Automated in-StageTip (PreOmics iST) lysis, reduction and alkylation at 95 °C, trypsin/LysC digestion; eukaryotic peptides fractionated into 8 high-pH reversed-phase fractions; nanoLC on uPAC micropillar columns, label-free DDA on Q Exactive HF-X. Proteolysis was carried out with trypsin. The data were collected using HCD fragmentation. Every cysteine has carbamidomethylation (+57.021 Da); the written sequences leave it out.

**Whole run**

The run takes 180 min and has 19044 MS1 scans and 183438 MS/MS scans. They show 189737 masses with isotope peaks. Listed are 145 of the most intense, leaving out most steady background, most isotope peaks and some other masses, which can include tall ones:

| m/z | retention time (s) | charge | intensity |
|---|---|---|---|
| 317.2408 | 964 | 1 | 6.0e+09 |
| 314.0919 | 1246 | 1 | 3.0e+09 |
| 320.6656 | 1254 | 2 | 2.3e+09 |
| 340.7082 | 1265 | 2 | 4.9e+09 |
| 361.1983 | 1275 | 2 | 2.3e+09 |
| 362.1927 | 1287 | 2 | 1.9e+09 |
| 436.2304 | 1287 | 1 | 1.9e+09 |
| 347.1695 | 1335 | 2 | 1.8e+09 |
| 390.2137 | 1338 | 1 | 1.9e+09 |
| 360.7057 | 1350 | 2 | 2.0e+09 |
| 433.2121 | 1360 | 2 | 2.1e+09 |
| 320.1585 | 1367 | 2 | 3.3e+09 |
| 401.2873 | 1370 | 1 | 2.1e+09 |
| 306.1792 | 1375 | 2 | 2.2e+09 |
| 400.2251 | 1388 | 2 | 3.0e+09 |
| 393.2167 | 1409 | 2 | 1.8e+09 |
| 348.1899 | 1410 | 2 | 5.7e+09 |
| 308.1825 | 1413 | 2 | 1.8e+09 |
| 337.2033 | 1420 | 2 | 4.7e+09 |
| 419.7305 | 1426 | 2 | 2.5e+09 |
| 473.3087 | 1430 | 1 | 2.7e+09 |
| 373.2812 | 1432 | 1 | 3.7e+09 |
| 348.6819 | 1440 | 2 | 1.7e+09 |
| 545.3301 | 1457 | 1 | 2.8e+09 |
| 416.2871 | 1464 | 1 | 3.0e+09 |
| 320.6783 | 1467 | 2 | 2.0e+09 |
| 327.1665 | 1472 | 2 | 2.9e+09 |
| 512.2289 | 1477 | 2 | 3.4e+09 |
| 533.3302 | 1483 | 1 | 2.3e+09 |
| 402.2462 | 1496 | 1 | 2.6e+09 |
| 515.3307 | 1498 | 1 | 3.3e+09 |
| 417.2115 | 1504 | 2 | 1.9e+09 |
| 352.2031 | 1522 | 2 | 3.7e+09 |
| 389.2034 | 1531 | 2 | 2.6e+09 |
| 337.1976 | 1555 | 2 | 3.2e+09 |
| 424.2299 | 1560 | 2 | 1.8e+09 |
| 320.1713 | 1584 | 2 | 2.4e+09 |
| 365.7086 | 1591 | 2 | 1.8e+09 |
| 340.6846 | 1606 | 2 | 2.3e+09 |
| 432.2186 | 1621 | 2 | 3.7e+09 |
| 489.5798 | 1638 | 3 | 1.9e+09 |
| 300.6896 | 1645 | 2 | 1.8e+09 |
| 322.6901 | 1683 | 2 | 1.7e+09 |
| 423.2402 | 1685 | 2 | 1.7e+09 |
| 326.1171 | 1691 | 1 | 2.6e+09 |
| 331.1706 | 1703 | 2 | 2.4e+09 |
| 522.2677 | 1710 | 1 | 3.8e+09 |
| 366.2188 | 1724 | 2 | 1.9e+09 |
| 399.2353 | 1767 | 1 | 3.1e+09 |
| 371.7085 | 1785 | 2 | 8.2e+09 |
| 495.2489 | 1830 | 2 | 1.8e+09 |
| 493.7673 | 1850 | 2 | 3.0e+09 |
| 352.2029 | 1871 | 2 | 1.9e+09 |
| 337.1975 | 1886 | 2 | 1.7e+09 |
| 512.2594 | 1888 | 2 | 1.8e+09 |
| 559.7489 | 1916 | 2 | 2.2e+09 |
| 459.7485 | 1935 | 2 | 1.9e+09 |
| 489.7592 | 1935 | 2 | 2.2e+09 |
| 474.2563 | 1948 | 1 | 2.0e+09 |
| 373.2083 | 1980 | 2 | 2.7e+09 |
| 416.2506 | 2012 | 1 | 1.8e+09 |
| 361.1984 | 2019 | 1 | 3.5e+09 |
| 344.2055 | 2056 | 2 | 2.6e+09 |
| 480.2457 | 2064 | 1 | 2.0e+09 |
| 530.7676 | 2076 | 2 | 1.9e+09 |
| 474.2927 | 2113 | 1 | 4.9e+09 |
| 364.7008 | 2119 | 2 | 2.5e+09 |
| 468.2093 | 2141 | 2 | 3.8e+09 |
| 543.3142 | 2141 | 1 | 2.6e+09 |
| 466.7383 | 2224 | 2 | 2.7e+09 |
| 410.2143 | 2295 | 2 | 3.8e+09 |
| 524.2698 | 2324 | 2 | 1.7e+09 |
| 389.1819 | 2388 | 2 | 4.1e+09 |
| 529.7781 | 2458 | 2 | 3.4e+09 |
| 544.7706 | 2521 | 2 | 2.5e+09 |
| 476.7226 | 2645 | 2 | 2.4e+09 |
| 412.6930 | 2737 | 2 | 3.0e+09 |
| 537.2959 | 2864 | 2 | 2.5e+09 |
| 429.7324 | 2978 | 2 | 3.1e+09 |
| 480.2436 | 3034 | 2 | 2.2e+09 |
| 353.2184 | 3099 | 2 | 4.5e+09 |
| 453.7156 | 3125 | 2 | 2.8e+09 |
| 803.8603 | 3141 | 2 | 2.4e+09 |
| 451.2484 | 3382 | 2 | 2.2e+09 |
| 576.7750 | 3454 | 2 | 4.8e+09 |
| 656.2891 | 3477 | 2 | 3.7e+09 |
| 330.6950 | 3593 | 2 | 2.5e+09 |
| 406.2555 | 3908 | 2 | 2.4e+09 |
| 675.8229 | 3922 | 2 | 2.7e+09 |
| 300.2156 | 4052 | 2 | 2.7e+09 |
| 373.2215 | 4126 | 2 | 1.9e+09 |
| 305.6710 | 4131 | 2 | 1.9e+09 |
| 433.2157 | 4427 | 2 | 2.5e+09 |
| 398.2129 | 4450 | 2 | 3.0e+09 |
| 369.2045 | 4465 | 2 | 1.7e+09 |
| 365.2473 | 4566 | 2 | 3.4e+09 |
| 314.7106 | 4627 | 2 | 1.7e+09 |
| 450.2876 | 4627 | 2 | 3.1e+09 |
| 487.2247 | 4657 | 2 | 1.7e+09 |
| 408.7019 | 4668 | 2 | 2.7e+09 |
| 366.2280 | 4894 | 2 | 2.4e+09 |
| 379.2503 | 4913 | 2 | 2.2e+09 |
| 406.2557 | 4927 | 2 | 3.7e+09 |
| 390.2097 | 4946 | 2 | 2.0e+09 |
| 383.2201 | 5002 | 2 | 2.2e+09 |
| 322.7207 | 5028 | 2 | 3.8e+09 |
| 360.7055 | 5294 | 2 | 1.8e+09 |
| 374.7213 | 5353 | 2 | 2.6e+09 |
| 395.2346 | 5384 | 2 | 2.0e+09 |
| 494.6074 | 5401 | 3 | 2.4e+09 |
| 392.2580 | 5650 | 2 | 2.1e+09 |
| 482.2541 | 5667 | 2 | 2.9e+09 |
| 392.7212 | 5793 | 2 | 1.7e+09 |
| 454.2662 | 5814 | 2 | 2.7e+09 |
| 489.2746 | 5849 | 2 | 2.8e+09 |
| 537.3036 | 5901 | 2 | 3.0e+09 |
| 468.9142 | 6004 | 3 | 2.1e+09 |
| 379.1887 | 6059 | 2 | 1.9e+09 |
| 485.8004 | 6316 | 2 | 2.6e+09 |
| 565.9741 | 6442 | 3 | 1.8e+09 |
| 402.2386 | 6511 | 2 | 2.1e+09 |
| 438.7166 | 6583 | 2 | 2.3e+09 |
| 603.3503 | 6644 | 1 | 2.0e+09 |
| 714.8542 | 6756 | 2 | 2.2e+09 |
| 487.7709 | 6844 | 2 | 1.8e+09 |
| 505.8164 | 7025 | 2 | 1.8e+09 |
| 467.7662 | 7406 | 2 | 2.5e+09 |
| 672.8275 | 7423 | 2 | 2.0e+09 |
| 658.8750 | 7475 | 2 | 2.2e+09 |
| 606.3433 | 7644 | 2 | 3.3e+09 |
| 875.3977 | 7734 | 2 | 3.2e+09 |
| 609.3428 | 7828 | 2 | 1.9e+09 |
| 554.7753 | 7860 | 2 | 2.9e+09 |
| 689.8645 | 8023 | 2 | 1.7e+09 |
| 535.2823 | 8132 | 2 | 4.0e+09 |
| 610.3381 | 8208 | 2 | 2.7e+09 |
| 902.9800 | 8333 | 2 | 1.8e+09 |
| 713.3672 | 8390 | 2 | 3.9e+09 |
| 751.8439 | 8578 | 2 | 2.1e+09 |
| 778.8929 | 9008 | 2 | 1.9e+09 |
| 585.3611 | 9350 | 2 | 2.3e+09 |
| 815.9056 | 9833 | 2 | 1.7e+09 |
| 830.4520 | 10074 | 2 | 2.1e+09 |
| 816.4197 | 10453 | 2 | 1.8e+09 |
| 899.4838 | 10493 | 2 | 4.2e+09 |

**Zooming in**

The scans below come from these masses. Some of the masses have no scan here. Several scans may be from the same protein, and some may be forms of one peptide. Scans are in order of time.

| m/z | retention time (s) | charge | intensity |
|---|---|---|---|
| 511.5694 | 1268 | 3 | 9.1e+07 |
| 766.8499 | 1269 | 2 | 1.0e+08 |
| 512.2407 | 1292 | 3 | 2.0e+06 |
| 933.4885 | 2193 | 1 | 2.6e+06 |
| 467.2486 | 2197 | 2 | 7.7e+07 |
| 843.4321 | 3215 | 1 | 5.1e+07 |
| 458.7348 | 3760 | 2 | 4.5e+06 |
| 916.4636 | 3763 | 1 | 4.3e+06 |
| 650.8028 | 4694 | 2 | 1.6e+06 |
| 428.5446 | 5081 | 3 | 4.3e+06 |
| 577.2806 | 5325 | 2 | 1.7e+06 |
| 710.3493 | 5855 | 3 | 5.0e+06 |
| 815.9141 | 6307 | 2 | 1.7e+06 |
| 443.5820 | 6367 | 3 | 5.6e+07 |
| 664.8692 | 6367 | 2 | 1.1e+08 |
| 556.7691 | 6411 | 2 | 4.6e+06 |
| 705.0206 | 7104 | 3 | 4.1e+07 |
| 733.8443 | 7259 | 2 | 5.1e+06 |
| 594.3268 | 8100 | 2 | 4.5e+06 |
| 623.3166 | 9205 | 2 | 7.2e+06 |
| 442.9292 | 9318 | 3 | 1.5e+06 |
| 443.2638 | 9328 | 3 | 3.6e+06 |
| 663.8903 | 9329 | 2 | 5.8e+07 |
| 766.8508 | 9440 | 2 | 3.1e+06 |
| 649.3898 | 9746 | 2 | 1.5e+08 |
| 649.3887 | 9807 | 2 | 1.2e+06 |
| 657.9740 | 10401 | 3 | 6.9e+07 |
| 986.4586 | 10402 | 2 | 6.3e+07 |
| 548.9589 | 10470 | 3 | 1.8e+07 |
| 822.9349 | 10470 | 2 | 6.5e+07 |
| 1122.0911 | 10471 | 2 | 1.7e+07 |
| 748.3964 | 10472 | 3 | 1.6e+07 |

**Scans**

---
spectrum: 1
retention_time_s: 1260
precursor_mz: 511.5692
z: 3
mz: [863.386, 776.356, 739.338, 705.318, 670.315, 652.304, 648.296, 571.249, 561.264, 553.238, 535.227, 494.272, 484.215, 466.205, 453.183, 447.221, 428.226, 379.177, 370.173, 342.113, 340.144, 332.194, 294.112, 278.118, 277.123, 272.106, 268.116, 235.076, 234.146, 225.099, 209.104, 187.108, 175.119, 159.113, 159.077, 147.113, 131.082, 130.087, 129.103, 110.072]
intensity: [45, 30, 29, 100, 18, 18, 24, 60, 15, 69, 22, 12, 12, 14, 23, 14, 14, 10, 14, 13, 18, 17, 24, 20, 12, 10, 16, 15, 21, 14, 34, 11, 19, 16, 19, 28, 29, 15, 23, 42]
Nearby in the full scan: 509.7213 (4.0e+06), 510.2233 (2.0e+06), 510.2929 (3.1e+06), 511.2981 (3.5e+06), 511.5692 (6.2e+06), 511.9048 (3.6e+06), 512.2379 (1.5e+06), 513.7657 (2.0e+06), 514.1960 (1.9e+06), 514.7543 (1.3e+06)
Candidate sequences:
1. HASSTSVSAGSNDNAK (99%)
Protein: Glutaredoxin-3 (GLRX3, A0A8V0X242)
Ion assignments:
y1: 147.113
y3: 332.194
y4: 447.221
y5: 561.264
y6: 648.296
y7: 705.318
y8: 776.356
y9: 863.386
b2: 209.104
b5: 484.215
b6: 571.249
b7: 670.315
b8 2+: 379.177
y1-H2O: 129.103
y1-NH3: 130.087
b5-H2O: 466.205
b6-H2O: 553.238
b6-H2O 2+: 277.123
b7-H2O: 652.304
b8-H2O: 739.338
b8-H2O 2+: 370.173
b12-NH3 2+: 535.227
int. AS-CO: 131.082
int. AS: 159.077
int. SV-CO: 159.113
int. SV: 187.108
imm H: 110.072

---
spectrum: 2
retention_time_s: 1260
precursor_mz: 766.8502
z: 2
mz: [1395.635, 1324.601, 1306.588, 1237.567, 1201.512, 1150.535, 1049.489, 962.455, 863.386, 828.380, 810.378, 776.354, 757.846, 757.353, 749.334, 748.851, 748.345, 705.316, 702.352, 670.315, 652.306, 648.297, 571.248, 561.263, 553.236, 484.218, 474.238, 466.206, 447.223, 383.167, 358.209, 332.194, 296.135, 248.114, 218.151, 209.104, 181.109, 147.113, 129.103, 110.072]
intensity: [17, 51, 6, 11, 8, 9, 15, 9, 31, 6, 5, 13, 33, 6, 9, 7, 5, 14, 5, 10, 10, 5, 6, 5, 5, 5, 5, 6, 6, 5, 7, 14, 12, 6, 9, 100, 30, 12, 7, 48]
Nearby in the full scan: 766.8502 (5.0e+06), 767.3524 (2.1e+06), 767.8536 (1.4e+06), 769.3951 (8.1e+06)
Same neutral mass as scan 1, in a different charge state and at about the same time. The peaks in common include scan 1's y1, y3, y4, y5, y6, y7, y8 and y9.
Candidate sequences:
1. HASSTSVSAGSNDNAK (99%)
Protein: Glutaredoxin-3 (GLRX3, A0A8V0X242)
Ion assignments:
y1: 147.113
y2: 218.151
y3: 332.194
y4: 447.223
y5: 561.263
y6: 648.297
y7: 705.316
y8: 776.354
y9: 863.386
y10: 962.455
y11: 1049.489
y12: 1150.535
y13: 1237.567
y14: 1324.601
y15: 1395.635
b2: 209.104
b3: 296.135
b4: 383.167
b5: 484.218
b6: 571.248
b7: 670.315
b8: 757.353
b9: 828.380
b13: 1201.512
y1-H2O: 129.103
y14-H2O: 1306.588
b5-H2O: 466.206
b6-H2O: 553.236
b7-H2O: 652.306
b9-H2O: 810.378
a2: 181.109
precursor-H2O 2+: 757.846
imm H: 110.072

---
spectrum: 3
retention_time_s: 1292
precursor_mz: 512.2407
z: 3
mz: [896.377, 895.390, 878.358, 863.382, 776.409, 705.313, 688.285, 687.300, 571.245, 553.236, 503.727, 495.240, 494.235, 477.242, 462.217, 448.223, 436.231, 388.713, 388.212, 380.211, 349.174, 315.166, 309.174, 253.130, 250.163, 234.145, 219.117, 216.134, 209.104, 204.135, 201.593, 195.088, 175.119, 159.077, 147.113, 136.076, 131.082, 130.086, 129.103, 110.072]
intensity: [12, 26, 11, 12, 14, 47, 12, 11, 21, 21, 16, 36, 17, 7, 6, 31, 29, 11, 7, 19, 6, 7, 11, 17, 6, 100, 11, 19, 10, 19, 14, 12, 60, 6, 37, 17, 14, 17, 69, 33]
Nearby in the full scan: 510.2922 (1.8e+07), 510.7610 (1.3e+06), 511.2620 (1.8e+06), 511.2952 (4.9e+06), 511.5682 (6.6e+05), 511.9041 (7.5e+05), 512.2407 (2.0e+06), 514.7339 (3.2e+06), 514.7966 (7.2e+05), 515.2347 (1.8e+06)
Candidate sequences:
1. HASSTSVSAGSNDNAK isolated at M+2 (90%)
Protein: Glutaredoxin-3 (GLRX3, A0A8V0X242)
Ion assignments:
y1: 147.113
y7: 705.313
y9: 863.382
b2: 209.104
b6: 571.245
y1-H2O: 129.103
y1-NH3: 130.086
y3-NH3: 315.166
y7-H2O: 687.300
y7-NH3: 688.285
b6-H2O: 553.236
imm H: 110.072

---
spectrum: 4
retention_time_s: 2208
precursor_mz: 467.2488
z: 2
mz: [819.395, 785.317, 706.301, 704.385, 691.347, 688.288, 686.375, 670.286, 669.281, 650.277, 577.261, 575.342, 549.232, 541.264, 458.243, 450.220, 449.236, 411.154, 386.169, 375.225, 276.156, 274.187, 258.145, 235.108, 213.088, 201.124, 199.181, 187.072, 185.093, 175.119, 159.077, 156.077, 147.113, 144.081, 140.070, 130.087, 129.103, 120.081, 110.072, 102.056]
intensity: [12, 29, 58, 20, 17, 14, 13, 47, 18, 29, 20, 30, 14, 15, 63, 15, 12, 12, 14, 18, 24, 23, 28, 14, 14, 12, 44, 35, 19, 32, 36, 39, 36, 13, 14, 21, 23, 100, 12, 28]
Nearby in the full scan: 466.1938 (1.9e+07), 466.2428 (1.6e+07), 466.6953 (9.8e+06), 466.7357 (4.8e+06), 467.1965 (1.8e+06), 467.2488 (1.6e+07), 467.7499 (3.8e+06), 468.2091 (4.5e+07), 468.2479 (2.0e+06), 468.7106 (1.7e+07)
Candidate sequences:
1. QTESLVEK (99%)
Protein: Condensin complex subunit 1 (NCAPD2, A0A8V0ZNH5)
Ion assignments:
y1: 147.113
y2: 276.156
y3: 375.225
y5: 575.342
y6: 704.385
y1-H2O: 129.103
y1-NH3: 130.087
y2-H2O: 258.145
y6-H2O: 686.375
b2-NH3: 213.088
b5-H2O: 541.264
precursor-H2O 2+: 458.243
imm E: 102.056

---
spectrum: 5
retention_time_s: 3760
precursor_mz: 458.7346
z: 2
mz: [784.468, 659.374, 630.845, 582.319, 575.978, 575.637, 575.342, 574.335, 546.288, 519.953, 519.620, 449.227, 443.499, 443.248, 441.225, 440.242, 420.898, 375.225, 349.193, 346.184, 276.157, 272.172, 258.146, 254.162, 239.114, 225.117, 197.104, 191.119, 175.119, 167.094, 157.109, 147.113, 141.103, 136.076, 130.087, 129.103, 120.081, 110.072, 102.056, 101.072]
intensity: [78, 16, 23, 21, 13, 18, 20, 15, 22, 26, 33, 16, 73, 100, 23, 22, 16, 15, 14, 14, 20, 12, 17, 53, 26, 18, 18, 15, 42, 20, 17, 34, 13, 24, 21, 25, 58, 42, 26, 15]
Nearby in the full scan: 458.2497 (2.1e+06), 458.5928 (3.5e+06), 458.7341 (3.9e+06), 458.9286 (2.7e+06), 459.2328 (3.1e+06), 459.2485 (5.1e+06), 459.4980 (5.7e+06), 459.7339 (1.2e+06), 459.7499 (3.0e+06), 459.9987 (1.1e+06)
Against scan 4, this peptide measures about 17.03 Da lighter. Shared peaks include scan 4's y1, y2, y3 and y5.
Candidate sequences:
1. [-17.0265]-QTESLVEK (90%)
Protein: Condensin complex subunit 1 (NCAPD2, A0A8V0ZNH5)
Ion assignments:
y1: 147.113
y2: 276.157
y3: 375.225
y5: 575.342
y1-H2O: 129.103
y1-NH3: 130.087
y2-H2O: 258.146
imm Q: 101.072
imm E: 102.056

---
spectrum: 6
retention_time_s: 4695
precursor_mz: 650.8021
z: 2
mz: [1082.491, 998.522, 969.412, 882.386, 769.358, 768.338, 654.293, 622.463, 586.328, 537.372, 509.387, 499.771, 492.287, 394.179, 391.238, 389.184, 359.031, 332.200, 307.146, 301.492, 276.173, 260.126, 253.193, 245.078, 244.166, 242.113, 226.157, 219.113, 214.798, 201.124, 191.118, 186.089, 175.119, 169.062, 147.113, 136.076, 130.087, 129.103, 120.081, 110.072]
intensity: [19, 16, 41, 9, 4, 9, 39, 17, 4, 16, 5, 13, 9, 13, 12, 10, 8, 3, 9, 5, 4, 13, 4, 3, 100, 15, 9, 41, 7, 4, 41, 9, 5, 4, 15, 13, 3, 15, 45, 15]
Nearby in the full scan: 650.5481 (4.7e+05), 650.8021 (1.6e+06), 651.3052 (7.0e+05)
Candidate sequences:
1. AFLSNNPYSCK (99%)
Protein: Condensin complex subunit 1 (NCAPD2, A0A8V0ZNH5)
Ion assignments:
y1: 147.113
y2: 307.146
y3: 394.179
y5: 654.293
y6: 768.338
y7: 882.386
y8: 969.412
y9: 1082.491
b2: 219.113
b3: 332.200
y1-H2O: 129.103
y1-NH3: 130.087
a2: 191.118
int. LS: 201.124
imm F: 120.081
imm Y: 136.076

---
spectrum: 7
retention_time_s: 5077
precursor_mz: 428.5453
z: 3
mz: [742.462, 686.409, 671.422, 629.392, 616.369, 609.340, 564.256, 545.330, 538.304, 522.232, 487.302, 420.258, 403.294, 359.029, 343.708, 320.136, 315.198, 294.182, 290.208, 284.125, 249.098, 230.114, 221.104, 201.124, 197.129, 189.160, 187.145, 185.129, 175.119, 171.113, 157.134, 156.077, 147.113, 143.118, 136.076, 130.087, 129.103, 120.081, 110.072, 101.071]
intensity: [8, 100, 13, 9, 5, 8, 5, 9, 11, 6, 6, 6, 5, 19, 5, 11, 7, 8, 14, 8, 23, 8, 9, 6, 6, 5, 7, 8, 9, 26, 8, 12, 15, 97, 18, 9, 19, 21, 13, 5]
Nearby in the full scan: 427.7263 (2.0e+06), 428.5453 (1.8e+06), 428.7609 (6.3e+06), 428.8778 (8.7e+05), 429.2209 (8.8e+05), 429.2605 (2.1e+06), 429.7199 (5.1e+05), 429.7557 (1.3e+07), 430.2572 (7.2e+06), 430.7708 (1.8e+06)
Candidate sequences:
1. ITQMLQHFEH (30%)
2. M[+15.9949]TAGLGSIDQFK (10%)
3. none of these (60%)
Protein: Condensin complex subunit 1 (NCAPD2, A0A8V0ZNH5), if the peptide is right
Ion assignments under the best match:
y1: 156.077
b2-H2O: 197.129
a2: 187.145
a3: 315.198
imm Q: 101.071
imm H: 110.072
imm F: 120.081

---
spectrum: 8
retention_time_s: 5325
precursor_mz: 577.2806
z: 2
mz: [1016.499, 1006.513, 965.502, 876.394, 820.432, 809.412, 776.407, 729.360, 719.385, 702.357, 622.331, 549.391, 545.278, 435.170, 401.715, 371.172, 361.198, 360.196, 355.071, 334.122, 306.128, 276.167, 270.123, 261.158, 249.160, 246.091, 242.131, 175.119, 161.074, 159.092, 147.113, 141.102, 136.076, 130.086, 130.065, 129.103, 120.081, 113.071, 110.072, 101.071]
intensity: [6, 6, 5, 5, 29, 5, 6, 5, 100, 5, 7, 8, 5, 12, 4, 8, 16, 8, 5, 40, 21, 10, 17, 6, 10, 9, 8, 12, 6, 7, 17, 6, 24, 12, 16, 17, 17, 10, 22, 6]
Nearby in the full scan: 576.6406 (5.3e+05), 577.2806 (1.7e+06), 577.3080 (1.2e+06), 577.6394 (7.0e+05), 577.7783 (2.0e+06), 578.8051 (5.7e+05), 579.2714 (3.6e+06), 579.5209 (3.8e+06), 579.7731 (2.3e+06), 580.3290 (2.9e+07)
Candidate sequences:
1. M[+15.9949]WTPGYLNR (90%)
Protein: Small ribosomal subunit protein mS27 (MRPS27, A0A8V0Y5S8)
Ion assignments:
y1: 175.119
y5: 622.331
y6: 719.385
y6 2+: 360.196
y7: 820.432
y8: 1006.513
b2: 334.122
b3: 435.170
y6-NH3: 702.357
y7-H2O 2+: 401.715
b2-CH4SO: 270.123
b3-CH4SO: 371.172
a2: 306.128
precursor-CH4SO 2+: 545.278
imm Y: 136.076
imm W: 159.092

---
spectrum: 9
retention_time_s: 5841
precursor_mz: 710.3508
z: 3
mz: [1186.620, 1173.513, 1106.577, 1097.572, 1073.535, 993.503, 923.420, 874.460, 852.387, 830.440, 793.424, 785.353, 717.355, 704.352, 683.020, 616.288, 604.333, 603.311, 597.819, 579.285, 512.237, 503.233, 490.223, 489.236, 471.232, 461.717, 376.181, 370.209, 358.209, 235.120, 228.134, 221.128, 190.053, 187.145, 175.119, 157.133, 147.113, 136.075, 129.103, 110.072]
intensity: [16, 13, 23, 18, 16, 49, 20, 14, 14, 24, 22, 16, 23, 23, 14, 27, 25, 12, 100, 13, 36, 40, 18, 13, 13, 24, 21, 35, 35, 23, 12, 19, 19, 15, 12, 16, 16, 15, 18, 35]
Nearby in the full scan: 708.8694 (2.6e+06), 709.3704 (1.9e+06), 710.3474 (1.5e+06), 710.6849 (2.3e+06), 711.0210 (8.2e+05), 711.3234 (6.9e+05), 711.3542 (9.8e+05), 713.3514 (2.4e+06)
Candidate sequences:
1. [+42.0106]-M[+15.9949]DIRPNHTIYINNINDK (99%)
Protein: Small nuclear ribonucleoprotein polypeptide B2 (SNRPB2, A0A8V0Z968)
Ion assignments:
y1: 147.113
y3: 376.181
y5: 603.311
y6: 717.355
y7: 830.440
y8: 993.503
y9: 1106.577
b1: 190.053
b6: 785.353
b7 2+: 461.717
b8 2+: 512.237
y1-H2O: 129.103
b8-H2O 2+: 503.233
precursor-H2O 3+: 704.352
int. IN: 228.134
imm H: 110.072
imm Y: 136.075

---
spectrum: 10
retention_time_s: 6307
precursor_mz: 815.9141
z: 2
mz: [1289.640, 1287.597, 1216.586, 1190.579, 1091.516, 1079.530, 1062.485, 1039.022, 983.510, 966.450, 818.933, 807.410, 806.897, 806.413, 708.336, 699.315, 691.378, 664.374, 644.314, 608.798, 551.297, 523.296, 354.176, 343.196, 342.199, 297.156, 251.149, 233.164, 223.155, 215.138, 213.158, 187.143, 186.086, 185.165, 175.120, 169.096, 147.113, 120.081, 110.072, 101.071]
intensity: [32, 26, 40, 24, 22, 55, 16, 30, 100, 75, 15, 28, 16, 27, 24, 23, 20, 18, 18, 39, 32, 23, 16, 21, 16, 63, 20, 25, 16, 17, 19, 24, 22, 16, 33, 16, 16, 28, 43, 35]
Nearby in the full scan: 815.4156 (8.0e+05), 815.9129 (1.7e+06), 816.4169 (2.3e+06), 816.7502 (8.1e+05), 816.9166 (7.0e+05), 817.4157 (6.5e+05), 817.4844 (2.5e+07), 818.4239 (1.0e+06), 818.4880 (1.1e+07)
Candidate sequences:
1. TLQAHICDVNGFVR isolated at M+1 (99%)
Protein: Condensin complex subunit 1 (NCAPD2, A0A8V0ZNH5)
Ion assignments:
y1: 175.120
y6: 691.378
y7: 806.413
y8: 966.450
y9: 1079.530
y10: 1216.586
y10 2+: 608.798
y11 2+: 644.314
y12 2+: 708.336
b2: 215.138
b3: 343.196
b5: 551.297
b6: 664.374
y9-NH3: 1062.485
a2: 187.143
a5: 523.296
precursor-NH3 2+: 806.897
int. HI-CO: 223.155
int. HI: 251.149
imm Q: 101.071
imm H: 110.072
imm F: 120.081
y7 13C: 807.410

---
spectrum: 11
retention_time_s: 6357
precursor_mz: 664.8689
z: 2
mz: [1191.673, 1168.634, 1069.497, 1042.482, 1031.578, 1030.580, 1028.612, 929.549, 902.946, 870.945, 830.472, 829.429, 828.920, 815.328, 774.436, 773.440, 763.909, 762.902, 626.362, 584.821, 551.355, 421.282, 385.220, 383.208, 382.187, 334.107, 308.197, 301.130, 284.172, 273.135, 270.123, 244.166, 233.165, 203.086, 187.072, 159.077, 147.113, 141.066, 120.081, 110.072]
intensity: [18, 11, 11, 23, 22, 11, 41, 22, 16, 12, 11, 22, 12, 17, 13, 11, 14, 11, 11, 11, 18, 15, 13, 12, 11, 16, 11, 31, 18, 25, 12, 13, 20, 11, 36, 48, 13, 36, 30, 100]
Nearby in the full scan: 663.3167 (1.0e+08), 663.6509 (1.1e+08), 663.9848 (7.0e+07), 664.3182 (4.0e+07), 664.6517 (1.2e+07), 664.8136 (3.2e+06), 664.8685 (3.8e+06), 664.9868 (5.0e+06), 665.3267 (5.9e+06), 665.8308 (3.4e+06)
Candidate sequences:
1. HYVVQEVLSVR (90%)
Protein: Condensin complex subunit 1 (NCAPD2, A0A8V0ZNH5)
Ion assignments:
y7: 830.472
y8: 929.549
y9: 1028.612
y10: 1191.673
b2: 301.130
b3-H2O: 382.187
a2: 273.135
imm H: 110.072

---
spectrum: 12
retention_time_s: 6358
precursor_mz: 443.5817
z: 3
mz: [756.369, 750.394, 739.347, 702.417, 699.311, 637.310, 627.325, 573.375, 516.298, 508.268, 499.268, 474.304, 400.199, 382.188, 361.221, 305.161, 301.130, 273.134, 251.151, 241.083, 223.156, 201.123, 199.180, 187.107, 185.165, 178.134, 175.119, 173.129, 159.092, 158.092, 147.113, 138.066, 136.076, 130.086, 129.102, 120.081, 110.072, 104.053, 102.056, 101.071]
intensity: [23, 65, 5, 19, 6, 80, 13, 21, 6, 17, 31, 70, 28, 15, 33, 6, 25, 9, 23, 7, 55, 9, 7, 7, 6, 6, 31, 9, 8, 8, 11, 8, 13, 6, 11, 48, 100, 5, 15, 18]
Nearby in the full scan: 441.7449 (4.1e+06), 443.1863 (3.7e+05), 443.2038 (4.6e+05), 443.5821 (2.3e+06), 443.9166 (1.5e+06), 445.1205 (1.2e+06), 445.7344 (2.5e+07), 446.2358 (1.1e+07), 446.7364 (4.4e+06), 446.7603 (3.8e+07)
Candidate sequences:
1. HYVVQEVLSVR (99%)
Protein: Condensin complex subunit 1 (NCAPD2, A0A8V0ZNH5)
Ion assignments:
y1: 175.119
y3: 361.221
y4: 474.304
y5: 573.375
y6: 702.417
b2: 301.130
b3: 400.199
b4: 499.268
b5: 627.325
b6: 756.369
y1-NH3: 158.092
b3-H2O: 382.188
b5-H2O 2+: 305.161
b6-NH3: 739.347
a2: 273.134
int. LS-CO: 173.129
int. SV: 187.107
int. LS: 201.123
imm Q: 101.071
imm E: 102.056
imm H: 110.072
imm Y: 136.076

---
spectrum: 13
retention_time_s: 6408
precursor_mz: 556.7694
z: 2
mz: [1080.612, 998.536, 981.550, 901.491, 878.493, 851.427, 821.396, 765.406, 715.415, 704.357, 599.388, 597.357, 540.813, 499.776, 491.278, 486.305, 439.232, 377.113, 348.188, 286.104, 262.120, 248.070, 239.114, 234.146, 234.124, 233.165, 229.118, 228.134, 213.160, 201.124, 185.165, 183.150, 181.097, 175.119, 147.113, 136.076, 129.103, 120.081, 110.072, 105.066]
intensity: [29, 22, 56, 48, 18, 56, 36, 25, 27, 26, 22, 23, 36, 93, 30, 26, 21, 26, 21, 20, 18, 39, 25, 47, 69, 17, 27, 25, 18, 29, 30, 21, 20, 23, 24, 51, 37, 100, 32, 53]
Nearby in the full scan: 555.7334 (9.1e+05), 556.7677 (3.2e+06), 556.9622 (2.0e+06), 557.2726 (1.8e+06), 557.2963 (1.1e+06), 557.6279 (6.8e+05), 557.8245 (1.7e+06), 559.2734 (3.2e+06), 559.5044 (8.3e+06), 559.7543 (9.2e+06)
Candidate sequences:
1. NFFNELSNK (65%)
2. none of these (35%)
Protein: Condensin complex subunit 1 (NCAPD2, A0A8V0ZNH5), if the peptide is right
Ion assignments:
y1: 147.113
y3: 348.188
y6: 704.357
y7: 851.427
b2: 262.120
y1-H2O: 129.103
a2: 234.124
imm F: 120.081
Probable co-eluting peptide: SCEVIVGSTHILTPR (3+, m/z 556.96): y1 175.119, b2 248.070, b3 377.113, y4 486.305, y5 599.388, y9 981.550, y10 1080.612

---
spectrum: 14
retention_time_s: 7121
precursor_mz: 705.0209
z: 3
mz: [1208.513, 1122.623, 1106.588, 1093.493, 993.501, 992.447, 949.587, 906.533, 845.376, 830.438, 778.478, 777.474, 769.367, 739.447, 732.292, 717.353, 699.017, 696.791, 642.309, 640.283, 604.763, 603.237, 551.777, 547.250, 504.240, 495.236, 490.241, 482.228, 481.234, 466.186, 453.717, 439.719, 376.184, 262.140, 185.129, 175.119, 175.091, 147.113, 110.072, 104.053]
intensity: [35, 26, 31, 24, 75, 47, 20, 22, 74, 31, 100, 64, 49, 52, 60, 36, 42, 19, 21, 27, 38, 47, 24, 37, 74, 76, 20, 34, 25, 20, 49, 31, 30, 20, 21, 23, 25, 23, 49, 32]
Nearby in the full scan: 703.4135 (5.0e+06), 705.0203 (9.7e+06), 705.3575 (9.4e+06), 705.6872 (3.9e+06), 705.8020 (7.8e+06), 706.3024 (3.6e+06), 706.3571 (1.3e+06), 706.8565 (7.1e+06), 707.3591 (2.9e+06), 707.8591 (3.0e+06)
Against scan 9, this peptide measures about 15.99 Da lighter. The peaks in common include scan 9's y1, y3, y6, y7, y8 and y9. Shifted by that mass, divided by the ion's charge: that scan's b6 to 769.367, b7 2+ to 453.717, b8 2+ to 504.240.
Candidate sequences:
1. [+42.0106]-MDIRPNHTIYINNINDK (99%)
Protein: Small nuclear ribonucleoprotein polypeptide B2 (SNRPB2, A0A8V0Z968)
Ion assignments:
y1: 147.113
y2: 262.140
y3: 376.184
y6: 717.353
y7: 830.438
y8: 993.501
y9: 1106.588
b6: 769.367
b7 2+: 453.717
b8 2+: 504.240
b10 2+: 642.309
b8-H2O 2+: 495.236
b9-H2O 2+: 551.777
precursor-H2O 3+: 699.017
imm M: 104.053
imm H: 110.072

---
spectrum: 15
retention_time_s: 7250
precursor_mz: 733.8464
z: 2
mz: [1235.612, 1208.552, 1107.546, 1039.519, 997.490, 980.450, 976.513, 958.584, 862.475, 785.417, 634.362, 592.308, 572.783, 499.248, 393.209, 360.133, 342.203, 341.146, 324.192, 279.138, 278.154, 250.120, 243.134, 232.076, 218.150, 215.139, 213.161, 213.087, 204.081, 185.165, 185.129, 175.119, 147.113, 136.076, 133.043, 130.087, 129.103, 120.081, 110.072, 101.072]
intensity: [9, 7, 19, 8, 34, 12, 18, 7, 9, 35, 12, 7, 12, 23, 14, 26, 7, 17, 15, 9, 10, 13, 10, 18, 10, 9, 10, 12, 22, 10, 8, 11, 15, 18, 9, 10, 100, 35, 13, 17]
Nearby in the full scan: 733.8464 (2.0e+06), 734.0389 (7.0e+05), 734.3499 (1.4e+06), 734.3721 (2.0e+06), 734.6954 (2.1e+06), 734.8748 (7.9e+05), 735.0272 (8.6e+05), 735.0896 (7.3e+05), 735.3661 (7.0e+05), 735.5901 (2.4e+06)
Candidate sequences:
1. CAQMNEVMATLAK (99%)
Protein: Glutaredoxin-3 (GLRX3, A0A8V0X242)
Ion assignments:
y1: 147.113
y2: 218.150
y6: 634.362
y8: 862.475
y9: 976.513
y10: 1107.546
y11: 1235.612
b2: 232.076
b3: 360.133
y1-H2O: 129.103
y1-NH3: 130.087
a1: 133.043
a2: 204.081
imm Q: 101.072

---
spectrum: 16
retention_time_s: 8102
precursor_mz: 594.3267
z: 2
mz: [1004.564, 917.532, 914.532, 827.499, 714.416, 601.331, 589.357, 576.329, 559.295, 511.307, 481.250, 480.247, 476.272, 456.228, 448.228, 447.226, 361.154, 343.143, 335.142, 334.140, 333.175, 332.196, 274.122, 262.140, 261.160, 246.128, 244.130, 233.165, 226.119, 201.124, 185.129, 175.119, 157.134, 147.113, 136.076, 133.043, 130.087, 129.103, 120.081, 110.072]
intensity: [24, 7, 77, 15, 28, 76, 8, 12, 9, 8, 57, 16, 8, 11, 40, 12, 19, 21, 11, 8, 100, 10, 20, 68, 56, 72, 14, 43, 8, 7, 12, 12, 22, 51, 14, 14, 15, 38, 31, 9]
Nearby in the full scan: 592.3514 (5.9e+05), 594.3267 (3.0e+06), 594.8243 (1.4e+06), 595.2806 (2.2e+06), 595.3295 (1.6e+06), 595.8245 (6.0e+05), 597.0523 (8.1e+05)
Candidate sequences:
1. CLSLLPISER (99%)
Protein: Condensin complex subunit 1 (NCAPD2, A0A8V0ZNH5)
Ion assignments:
y1: 175.119
y5: 601.331
y6: 714.416
y7: 827.499
y8: 914.532
b2: 274.122
b3: 361.154
b3-H2O: 343.143
b4-H2O: 456.228
a1: 133.043
a2: 246.128

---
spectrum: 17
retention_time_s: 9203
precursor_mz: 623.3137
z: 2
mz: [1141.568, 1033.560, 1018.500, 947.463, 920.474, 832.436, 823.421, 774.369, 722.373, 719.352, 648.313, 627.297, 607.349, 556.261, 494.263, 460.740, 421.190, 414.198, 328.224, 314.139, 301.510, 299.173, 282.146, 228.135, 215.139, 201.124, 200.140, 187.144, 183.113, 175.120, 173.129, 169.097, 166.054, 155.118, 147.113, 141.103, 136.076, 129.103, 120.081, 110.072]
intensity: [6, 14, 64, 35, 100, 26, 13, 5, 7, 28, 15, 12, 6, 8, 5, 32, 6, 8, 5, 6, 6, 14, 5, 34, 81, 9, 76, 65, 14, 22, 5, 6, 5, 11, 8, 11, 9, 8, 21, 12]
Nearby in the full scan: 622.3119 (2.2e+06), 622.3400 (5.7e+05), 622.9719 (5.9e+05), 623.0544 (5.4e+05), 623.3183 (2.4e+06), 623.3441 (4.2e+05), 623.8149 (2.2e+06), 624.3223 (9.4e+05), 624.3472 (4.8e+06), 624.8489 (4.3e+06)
Candidate sequences:
1. NLADLANLMDR (99%)
Protein: Small ribosomal subunit protein mS27 (MRPS27, A0A8V0Y5S8)
Ion assignments:
y1: 175.120
y3: 421.190
y5: 648.313
y6: 719.352
y7: 832.436
y8: 947.463
y9: 1018.500
b2: 228.135
b3: 299.173
b4: 414.198
b3-NH3: 282.146
a2: 200.140

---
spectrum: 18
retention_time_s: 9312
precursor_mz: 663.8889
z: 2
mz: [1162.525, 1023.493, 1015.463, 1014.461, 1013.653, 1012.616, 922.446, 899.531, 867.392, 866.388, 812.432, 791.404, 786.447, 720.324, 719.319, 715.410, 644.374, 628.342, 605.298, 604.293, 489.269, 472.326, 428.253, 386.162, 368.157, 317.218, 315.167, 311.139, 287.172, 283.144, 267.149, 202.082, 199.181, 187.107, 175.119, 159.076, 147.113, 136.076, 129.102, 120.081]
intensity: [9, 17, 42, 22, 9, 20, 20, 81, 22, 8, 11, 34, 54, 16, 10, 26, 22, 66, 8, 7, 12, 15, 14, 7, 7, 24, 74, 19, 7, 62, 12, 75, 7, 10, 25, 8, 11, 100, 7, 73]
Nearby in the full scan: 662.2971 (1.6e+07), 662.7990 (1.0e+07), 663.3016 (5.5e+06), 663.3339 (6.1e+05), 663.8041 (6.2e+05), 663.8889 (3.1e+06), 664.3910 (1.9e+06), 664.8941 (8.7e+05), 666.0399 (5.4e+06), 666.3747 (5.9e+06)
Candidate sequences:
1. SNLIIAAGDLAIR (99%)
Protein: Condensin complex subunit 1 (NCAPD2, A0A8V0ZNH5)
Ion assignments:
y1: 175.119
y4: 472.326
y6: 644.374
y7: 715.410
y8: 786.447
y9: 899.531
y10: 1012.616
b2: 202.082
b3: 315.167
b4: 428.253
a3: 287.172

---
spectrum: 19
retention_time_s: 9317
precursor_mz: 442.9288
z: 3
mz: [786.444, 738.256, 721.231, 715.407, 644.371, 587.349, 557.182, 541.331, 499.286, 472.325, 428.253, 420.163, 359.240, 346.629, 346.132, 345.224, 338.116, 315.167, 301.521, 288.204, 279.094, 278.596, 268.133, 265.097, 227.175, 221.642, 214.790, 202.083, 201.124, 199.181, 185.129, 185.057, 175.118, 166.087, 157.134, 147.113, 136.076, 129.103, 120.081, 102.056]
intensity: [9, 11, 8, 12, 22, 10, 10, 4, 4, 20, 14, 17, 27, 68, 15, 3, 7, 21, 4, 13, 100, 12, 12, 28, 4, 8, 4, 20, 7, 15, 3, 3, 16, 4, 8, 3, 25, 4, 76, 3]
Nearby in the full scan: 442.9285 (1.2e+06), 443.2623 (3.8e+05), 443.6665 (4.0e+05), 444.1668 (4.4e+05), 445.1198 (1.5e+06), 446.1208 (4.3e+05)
Same neutral mass as scan 18, at another charge and at about the same time. Recurring here: scan 18's b2, b3, b4, y1, y4, y6, y7 and y8.
Candidate sequences:
1. SNLIIAAGDLAIR (99%)
Protein: Condensin complex subunit 1 (NCAPD2, A0A8V0ZNH5)
Ion assignments:
y1: 175.118
y2: 288.204
y3: 359.240
y4: 472.325
y5: 587.349
y6: 644.371
y7: 715.407
y8: 786.444
b2: 202.083
b3: 315.167
b4: 428.253
b5: 541.331
b2-NH3: 185.057

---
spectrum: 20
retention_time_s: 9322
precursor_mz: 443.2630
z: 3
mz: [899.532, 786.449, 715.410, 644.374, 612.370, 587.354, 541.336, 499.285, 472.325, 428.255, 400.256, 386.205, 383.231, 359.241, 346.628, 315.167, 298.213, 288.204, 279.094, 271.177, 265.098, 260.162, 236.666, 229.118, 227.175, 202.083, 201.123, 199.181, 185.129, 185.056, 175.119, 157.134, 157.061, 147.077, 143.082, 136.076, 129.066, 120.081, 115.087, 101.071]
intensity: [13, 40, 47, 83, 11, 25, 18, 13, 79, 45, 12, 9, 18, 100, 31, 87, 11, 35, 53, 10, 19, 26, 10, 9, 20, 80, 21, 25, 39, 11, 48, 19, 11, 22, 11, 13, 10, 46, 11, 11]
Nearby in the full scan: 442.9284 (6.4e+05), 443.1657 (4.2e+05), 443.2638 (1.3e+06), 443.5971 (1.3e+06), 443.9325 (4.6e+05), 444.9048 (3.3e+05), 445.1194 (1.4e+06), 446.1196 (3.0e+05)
Candidate sequences:
1. SNLIIAAGDLAIR isolated at M+1 (99%)
Protein: Condensin complex subunit 1 (NCAPD2, A0A8V0ZNH5)
Ion assignments:
y1: 175.119
y2: 288.204
y3: 359.241
y4: 472.325
y4 2+: 236.666
y5: 587.354
y6: 644.374
y7: 715.410
y8: 786.449
y9: 899.532
b2: 202.083
b3: 315.167
b4: 428.255
b5: 541.336
b6: 612.370
y2-NH3: 271.177
b2-NH3: 185.056
a4: 400.256
int. AG-CO: 101.071
int. AA-CO: 115.087
int. AG: 129.066
int. AA: 143.082
int. IA-CO: 157.134
int. IA: 185.129
int. LI-CO: 199.181
int. DL-CO: 201.123
int. LI: 227.175
int. DL: 229.118
int. IIA: 298.213

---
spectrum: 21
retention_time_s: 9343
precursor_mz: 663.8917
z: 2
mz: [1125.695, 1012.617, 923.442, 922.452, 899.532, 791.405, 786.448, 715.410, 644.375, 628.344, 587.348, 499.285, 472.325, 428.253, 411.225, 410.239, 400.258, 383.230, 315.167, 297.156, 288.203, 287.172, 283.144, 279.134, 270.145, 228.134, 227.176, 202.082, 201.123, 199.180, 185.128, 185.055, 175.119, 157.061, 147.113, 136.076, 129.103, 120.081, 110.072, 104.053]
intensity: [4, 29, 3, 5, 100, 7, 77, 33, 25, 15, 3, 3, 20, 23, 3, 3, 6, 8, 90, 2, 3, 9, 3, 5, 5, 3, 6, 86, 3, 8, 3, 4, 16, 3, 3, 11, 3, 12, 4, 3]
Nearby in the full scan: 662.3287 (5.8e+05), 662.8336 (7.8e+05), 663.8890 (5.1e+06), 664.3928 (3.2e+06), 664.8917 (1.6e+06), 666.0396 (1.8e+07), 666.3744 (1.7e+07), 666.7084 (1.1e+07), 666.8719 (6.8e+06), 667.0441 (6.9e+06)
The same neutral mass as scan 19, in a different charge state and at about the same time. Recurring here: that scan's b4, y1, y2, y4, y5, y6, y7 and y8.
Candidate sequences:
1. SNLIIAAGDLAIR (99%)
Protein: Condensin complex subunit 1 (NCAPD2, A0A8V0ZNH5)
Ion assignments:
y1: 175.119
y2: 288.203
y4: 472.325
y5: 587.348
y6: 644.375
y7: 715.410
y8: 786.448
y9: 899.532
y10: 1012.617
y11: 1125.695
b2: 202.082
b3: 315.167
b4: 428.253
b2-NH3: 185.055
b3-H2O: 297.156
b4-H2O: 410.239
b4-NH3: 411.225
a3: 287.172
a4: 400.258
int. IA: 185.128
int. LI-CO: 199.180
int. LI: 227.176
int. NL: 228.134

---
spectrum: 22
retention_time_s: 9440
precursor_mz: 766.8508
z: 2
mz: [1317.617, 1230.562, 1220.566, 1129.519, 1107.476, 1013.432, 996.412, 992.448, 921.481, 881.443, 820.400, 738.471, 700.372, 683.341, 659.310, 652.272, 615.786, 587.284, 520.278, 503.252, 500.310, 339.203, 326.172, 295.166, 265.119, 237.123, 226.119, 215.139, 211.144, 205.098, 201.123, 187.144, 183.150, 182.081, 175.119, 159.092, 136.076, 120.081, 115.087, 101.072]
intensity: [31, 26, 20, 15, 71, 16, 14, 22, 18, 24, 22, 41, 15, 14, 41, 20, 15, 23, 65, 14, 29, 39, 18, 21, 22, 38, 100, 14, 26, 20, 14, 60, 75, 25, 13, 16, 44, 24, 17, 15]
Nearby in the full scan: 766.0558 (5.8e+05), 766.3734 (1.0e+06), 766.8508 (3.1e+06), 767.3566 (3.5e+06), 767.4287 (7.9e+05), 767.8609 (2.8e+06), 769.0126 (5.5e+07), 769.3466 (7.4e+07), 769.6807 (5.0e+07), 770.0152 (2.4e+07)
Candidate sequences:
1. TYSNWPTYPQLY (90%)
Protein: Glutaredoxin-3 (GLRX3, A0A8V0X242)
Ion assignments:
y1: 182.081
y2: 295.166
y4: 520.278
y5: 683.341
y7: 881.443
b2: 265.119
b5: 652.272
b8: 1013.432
y4-NH3: 503.252
b8-NH3: 996.412
a2: 237.123
int. PQL: 339.203
int. PTYPQ: 587.284
int. PTYPQL: 700.372
imm Q: 101.072
imm Y: 136.076
imm W: 159.092

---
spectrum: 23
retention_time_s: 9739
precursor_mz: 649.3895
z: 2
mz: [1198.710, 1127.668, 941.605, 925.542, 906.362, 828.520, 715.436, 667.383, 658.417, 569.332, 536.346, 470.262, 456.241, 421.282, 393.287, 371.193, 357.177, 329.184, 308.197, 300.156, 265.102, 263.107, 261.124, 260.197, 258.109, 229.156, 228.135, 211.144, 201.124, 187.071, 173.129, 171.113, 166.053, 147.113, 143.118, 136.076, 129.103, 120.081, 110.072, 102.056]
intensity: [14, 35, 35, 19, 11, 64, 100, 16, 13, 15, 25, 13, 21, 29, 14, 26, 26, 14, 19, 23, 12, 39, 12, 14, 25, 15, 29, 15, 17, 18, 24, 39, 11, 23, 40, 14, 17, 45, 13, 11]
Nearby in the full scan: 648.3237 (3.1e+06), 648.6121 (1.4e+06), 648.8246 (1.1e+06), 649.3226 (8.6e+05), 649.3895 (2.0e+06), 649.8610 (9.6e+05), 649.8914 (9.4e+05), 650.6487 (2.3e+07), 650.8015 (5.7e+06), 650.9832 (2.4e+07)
Candidate sequences:
1. VAGELIGGLDIIK (99%)
Protein: Glutaredoxin-3 (GLRX3, A0A8V0X242)
Ion assignments:
y1: 147.113
y2: 260.197
y6: 658.417
y7: 715.436
y8: 828.520
y9: 941.605
y11: 1127.668
y12: 1198.710
b2: 171.113
b3: 228.135
b4: 357.177
b5: 470.262
y1-H2O: 129.103
a2: 143.118
a4: 329.184
int. GE: 187.071
int. AGE: 258.109
int. GEL: 300.156
int. AGEL: 371.193
imm E: 102.056

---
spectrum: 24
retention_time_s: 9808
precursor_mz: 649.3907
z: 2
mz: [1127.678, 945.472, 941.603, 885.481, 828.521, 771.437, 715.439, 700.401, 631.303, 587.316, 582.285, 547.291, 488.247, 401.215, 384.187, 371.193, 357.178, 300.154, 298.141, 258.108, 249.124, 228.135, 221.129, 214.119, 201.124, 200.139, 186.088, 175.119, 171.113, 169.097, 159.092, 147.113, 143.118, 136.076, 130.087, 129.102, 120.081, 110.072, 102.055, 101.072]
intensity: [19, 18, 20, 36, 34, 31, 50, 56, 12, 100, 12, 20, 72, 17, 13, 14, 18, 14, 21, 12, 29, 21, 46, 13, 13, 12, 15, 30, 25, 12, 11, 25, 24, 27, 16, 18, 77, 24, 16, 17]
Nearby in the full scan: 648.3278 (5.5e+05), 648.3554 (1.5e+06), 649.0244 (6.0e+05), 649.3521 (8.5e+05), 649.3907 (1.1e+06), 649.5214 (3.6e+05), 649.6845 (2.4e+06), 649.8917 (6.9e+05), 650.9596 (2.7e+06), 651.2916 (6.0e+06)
Same precursor as scan 23. The peaks in common include that scan's b2, b3, b4, y1, y7, y8, y9 and y11.
Candidate sequences:
1. VAGELIGGLDIIK (99%)
Protein: Glutaredoxin-3 (GLRX3, A0A8V0X242)
Ion assignments:
y1: 147.113
y7: 715.439
y8: 828.521
y9: 941.603
y11: 1127.678
b2: 171.113
b3: 228.135
b4: 357.178
y1-H2O: 129.102
y1-NH3: 130.087
a2: 143.118
a3: 200.139
int. AGE: 258.108
int. GEL: 300.154
int. AGEL: 371.193
imm E: 102.055

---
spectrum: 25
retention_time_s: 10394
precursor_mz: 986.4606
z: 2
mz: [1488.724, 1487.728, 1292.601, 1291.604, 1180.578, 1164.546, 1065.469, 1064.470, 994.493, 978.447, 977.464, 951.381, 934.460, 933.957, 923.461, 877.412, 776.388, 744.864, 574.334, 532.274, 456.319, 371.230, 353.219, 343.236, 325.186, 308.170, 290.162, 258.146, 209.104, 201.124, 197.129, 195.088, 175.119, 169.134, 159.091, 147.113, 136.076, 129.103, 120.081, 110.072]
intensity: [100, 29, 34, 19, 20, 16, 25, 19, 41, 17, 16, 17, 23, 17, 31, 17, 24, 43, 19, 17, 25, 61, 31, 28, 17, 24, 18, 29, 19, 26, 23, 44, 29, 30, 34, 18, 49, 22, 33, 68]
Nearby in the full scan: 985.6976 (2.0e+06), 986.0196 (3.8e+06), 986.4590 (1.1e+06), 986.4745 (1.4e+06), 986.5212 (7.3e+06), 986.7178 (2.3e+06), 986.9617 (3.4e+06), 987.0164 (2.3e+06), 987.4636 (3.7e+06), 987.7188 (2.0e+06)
Candidate sequences:
1. HGISFSSFDIFSDEEVR (90%)
Protein: Glutaredoxin-3 (GLRX3, A0A8V0X242)
Ion assignments:
y1: 175.119
y4: 532.274
y8: 994.493
b2: 195.088
b3: 308.170
b9: 978.447
b3-H2O: 290.162
precursor-H2O 2+: 977.464
int. GIS: 258.146
imm H: 110.072
imm F: 120.081

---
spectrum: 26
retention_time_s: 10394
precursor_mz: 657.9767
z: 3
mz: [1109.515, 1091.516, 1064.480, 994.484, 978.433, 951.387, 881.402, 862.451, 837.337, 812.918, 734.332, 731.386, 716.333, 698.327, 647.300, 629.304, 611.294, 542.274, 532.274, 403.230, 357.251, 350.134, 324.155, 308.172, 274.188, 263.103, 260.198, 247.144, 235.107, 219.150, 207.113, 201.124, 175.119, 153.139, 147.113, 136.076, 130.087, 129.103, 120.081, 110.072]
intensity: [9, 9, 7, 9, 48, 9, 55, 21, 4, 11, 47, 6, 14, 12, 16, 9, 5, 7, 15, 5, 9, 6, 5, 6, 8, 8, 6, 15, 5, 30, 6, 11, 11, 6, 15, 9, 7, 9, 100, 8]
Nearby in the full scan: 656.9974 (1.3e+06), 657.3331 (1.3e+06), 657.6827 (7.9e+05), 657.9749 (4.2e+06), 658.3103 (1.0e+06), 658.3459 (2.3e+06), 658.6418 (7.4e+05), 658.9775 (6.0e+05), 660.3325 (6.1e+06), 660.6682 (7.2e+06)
Same neutral mass as scan 25, in a different charge state and at about the same time. The peaks in common include scan 25's b3, b9, y1, y4 and y8.
Candidate sequences:
1. HGISFSSFDIFSDEEVR (99%)
Protein: Glutaredoxin-3 (GLRX3, A0A8V0X242)
Ion assignments:
y1: 175.119
y2: 274.188
y3: 403.230
y4: 532.274
y5: 647.300
y5 2+: 324.155
y6: 734.332
y7: 881.402
y8: 994.484
y9: 1109.515
b3: 308.172
b5: 542.274
b6: 629.304
b7: 716.333
b9: 978.433
b10: 1091.516
b6-H2O: 611.294
b7-H2O: 698.327
int. IS: 201.124
int. SF-CO: 207.113
int. SF: 235.107
int. FD: 263.103
int. SFD: 350.134
imm H: 110.072
imm F: 120.081

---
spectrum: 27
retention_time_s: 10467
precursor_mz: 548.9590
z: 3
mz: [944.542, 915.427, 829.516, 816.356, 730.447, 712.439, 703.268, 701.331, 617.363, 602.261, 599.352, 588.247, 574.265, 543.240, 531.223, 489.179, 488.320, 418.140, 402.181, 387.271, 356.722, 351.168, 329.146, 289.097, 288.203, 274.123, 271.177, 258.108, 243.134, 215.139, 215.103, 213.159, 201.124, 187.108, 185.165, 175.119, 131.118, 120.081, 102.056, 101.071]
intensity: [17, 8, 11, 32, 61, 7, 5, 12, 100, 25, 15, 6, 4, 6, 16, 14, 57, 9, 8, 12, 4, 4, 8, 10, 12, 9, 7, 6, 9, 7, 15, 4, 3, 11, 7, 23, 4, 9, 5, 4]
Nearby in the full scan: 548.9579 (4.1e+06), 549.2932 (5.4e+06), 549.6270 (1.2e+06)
Candidate sequences:
1. ICQEAVDVLETVLR (99%)
Protein: Small ribosomal subunit protein mS27 (MRPS27, A0A8V0Y5S8)
Ion assignments:
y1: 175.119
y2: 288.203
y3: 387.271
y4: 488.320
y5: 617.363
y6: 730.447
y7: 829.516
y8: 944.542
b2: 274.123
b3: 402.181
b4: 531.223
b5: 602.261
b6: 701.331
b7: 816.356
b8: 915.427
y2-NH3: 271.177
y5-H2O: 599.352
y6-H2O: 712.439
y6-H2O 2+: 356.722
a5: 574.265
int. VL-CO: 185.165
int. VD-CO: 187.108
int. TV: 201.124
int. VL: 213.159
int. VD: 215.103
int. LE-CO: 215.139
int. LE: 243.134
int. QE: 258.108
int. CQ: 289.097
int. QEA: 329.146
int. CQE: 418.140
int. CQEA: 489.179
imm Q: 101.071
imm E: 102.056

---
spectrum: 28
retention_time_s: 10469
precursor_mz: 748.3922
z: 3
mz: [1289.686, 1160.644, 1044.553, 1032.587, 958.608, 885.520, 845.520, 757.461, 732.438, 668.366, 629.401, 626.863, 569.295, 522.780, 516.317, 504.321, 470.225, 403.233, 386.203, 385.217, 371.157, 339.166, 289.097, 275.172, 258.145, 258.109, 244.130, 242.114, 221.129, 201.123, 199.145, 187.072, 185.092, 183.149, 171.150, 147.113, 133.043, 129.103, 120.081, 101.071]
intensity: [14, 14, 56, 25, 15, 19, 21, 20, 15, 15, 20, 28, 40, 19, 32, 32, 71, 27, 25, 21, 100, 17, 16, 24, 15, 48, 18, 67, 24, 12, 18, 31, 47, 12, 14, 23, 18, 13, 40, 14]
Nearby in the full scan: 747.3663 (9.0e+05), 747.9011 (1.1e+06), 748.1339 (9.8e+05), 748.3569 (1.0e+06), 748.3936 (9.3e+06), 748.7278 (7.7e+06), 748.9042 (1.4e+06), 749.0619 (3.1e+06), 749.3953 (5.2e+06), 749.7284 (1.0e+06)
Candidate sequences:
1. [+42.0106]-AAGEVVVAGSAEQFQQLLQQK (99%)
Protein: Glutaredoxin-3 (GLRX3, A0A8V0X242)
Ion assignments:
y1: 147.113
y2: 275.172
y3: 403.233
y4: 516.317
y5: 629.401
y6: 757.461
y7: 885.520
y8: 1032.587
y9: 1160.644
y10: 1289.686
b2: 185.092
b3: 242.114
b4: 371.157
b5: 470.225
b6: 569.295
b7: 668.366
y1-H2O: 129.103
y2-NH3: 258.145
y3-H2O: 385.217
y3-NH3: 386.203
int. VV-CO: 171.150
int. GE: 187.072
int. VV: 199.145
int. EQ: 258.109
imm Q: 101.071
imm F: 120.081

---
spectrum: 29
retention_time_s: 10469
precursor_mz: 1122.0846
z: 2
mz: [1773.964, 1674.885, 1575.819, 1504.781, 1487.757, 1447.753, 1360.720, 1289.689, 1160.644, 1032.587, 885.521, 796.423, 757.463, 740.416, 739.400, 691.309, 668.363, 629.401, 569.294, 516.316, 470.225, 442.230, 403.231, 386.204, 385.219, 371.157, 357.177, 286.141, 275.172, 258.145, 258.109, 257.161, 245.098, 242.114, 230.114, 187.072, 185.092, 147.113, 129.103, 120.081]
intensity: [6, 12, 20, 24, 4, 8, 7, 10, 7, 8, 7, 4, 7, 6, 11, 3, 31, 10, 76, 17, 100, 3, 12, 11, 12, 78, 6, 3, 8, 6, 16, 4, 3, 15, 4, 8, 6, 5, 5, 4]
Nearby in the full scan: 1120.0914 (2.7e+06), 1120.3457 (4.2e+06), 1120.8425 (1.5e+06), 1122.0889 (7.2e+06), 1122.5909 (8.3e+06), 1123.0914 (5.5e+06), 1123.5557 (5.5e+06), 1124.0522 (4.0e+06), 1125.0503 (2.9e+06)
Same neutral mass as scan 28, in a different charge state and at about the same time. Shared peaks include that scan's y3, y4, y5, y6, y7, y8, y9 and y10.
Candidate sequences:
1. [+42.0106]-AAGEVVVAGSAEQFQQLLQQK (99%)
Protein: Glutaredoxin-3 (GLRX3, A0A8V0X242)
Ion assignments:
y1: 147.113
y2: 275.172
y3: 403.231
y4: 516.316
y5: 629.401
y6: 757.463
y7: 885.521
y8: 1032.587
y9: 1160.644
y10: 1289.689
y11: 1360.720
y12: 1447.753
y13: 1504.781
y14: 1575.819
y15: 1674.885
y16: 1773.964
b2: 185.092
b3: 242.114
b4: 371.157
b5: 470.225
b6: 569.294
b7: 668.363
b8: 739.400
b9: 796.423
y1-H2O: 129.103
y2-H2O: 257.161
y2-NH3: 258.145
y3-H2O: 385.219
y3-NH3: 386.204
y13-NH3: 1487.757
a5: 442.230
int. GE: 187.072
int. EQ-CO: 230.114
int. EQ: 258.109
int. GEV: 286.141
int. AGEV: 357.177
imm F: 120.081

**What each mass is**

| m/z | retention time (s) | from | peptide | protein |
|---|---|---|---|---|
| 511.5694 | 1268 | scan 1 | HASSTSVSAGSNDNAK | GLRX3 |
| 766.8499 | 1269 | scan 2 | HASSTSVSAGSNDNAK | GLRX3 |
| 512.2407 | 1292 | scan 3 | HASSTSVSAGSNDNAK isolated at M+2 | GLRX3 |
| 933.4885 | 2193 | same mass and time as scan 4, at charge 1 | QTESLVEK | NCAPD2 |
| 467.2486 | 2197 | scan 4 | QTESLVEK | NCAPD2 |
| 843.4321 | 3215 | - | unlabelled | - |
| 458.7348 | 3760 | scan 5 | [-17.0265]-QTESLVEK | NCAPD2 |
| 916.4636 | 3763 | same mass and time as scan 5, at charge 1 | [-17.0265]-QTESLVEK | NCAPD2 |
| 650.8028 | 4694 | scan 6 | AFLSNNPYSCK | NCAPD2 |
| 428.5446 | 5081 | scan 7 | ITQMLQHFEH (only a guess) | NCAPD2, if the peptide is right |
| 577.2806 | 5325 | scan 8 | M[+15.9949]WTPGYLNR | MRPS27 |
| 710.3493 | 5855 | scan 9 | [+42.0106]-M[+15.9949]DIRPNHTIYINNINDK | SNRPB2 |
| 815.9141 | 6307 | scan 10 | TLQAHICDVNGFVR isolated at M+1 | NCAPD2 |
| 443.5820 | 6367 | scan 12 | HYVVQEVLSVR | NCAPD2 |
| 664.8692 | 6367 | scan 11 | HYVVQEVLSVR | NCAPD2 |
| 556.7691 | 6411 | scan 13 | NFFNELSNK (uncertain) | NCAPD2, if the peptide is right |
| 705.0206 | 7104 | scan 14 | [+42.0106]-MDIRPNHTIYINNINDK | SNRPB2 |
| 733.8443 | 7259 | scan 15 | CAQMNEVMATLAK | GLRX3 |
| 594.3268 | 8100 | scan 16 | CLSLLPISER | NCAPD2 |
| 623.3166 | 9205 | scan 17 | NLADLANLMDR | MRPS27 |
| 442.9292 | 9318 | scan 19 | SNLIIAAGDLAIR | NCAPD2 |
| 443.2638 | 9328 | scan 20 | SNLIIAAGDLAIR isolated at M+1 | NCAPD2 |
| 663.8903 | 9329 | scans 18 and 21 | SNLIIAAGDLAIR | NCAPD2 |
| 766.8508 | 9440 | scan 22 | TYSNWPTYPQLY | GLRX3 |
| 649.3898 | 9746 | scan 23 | VAGELIGGLDIIK | GLRX3 |
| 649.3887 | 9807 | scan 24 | VAGELIGGLDIIK | GLRX3 |
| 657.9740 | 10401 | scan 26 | HGISFSSFDIFSDEEVR | GLRX3 |
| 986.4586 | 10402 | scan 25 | HGISFSSFDIFSDEEVR | GLRX3 |
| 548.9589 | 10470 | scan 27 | ICQEAVDVLETVLR | MRPS27 |
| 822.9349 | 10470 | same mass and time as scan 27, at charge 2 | ICQEAVDVLETVLR | MRPS27 |
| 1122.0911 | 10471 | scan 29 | [+42.0106]-AAGEVVVAGSAEQFQQLLQQK | GLRX3 |
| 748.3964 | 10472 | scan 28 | [+42.0106]-AAGEVVVAGSAEQFQQLLQQK | GLRX3 |

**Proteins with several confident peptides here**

- Scans 1, 2, 3, 15, 22, 23, 24, 25, 26, 28 and 29: 6 peptides of Glutaredoxin-3 (GLRX3, A0A8V0X242). These scans cover residues 2-22, 39-51, 108-123, 165-181 and 186-210 of its 328 residues.
- Scans 4, 5, 6, 10, 11, 12, 16, 18, 19, 20 and 21: 6 peptides of Condensin complex subunit 1 (NCAPD2, A0A8V0ZNH5). These scans cover residues 25-35, 367-380, 429-439, 1078-1090, 1207-1214 and 1234-1243 of its 1411 residues. Scans 7 and 13 may belong here too.
- Scans 8, 17 and 27: 3 peptides of Small ribosomal subunit protein mS27 (MRPS27, A0A8V0Y5S8). These scans cover residues 46-56, 247-255 and 272-285 of its 452 residues.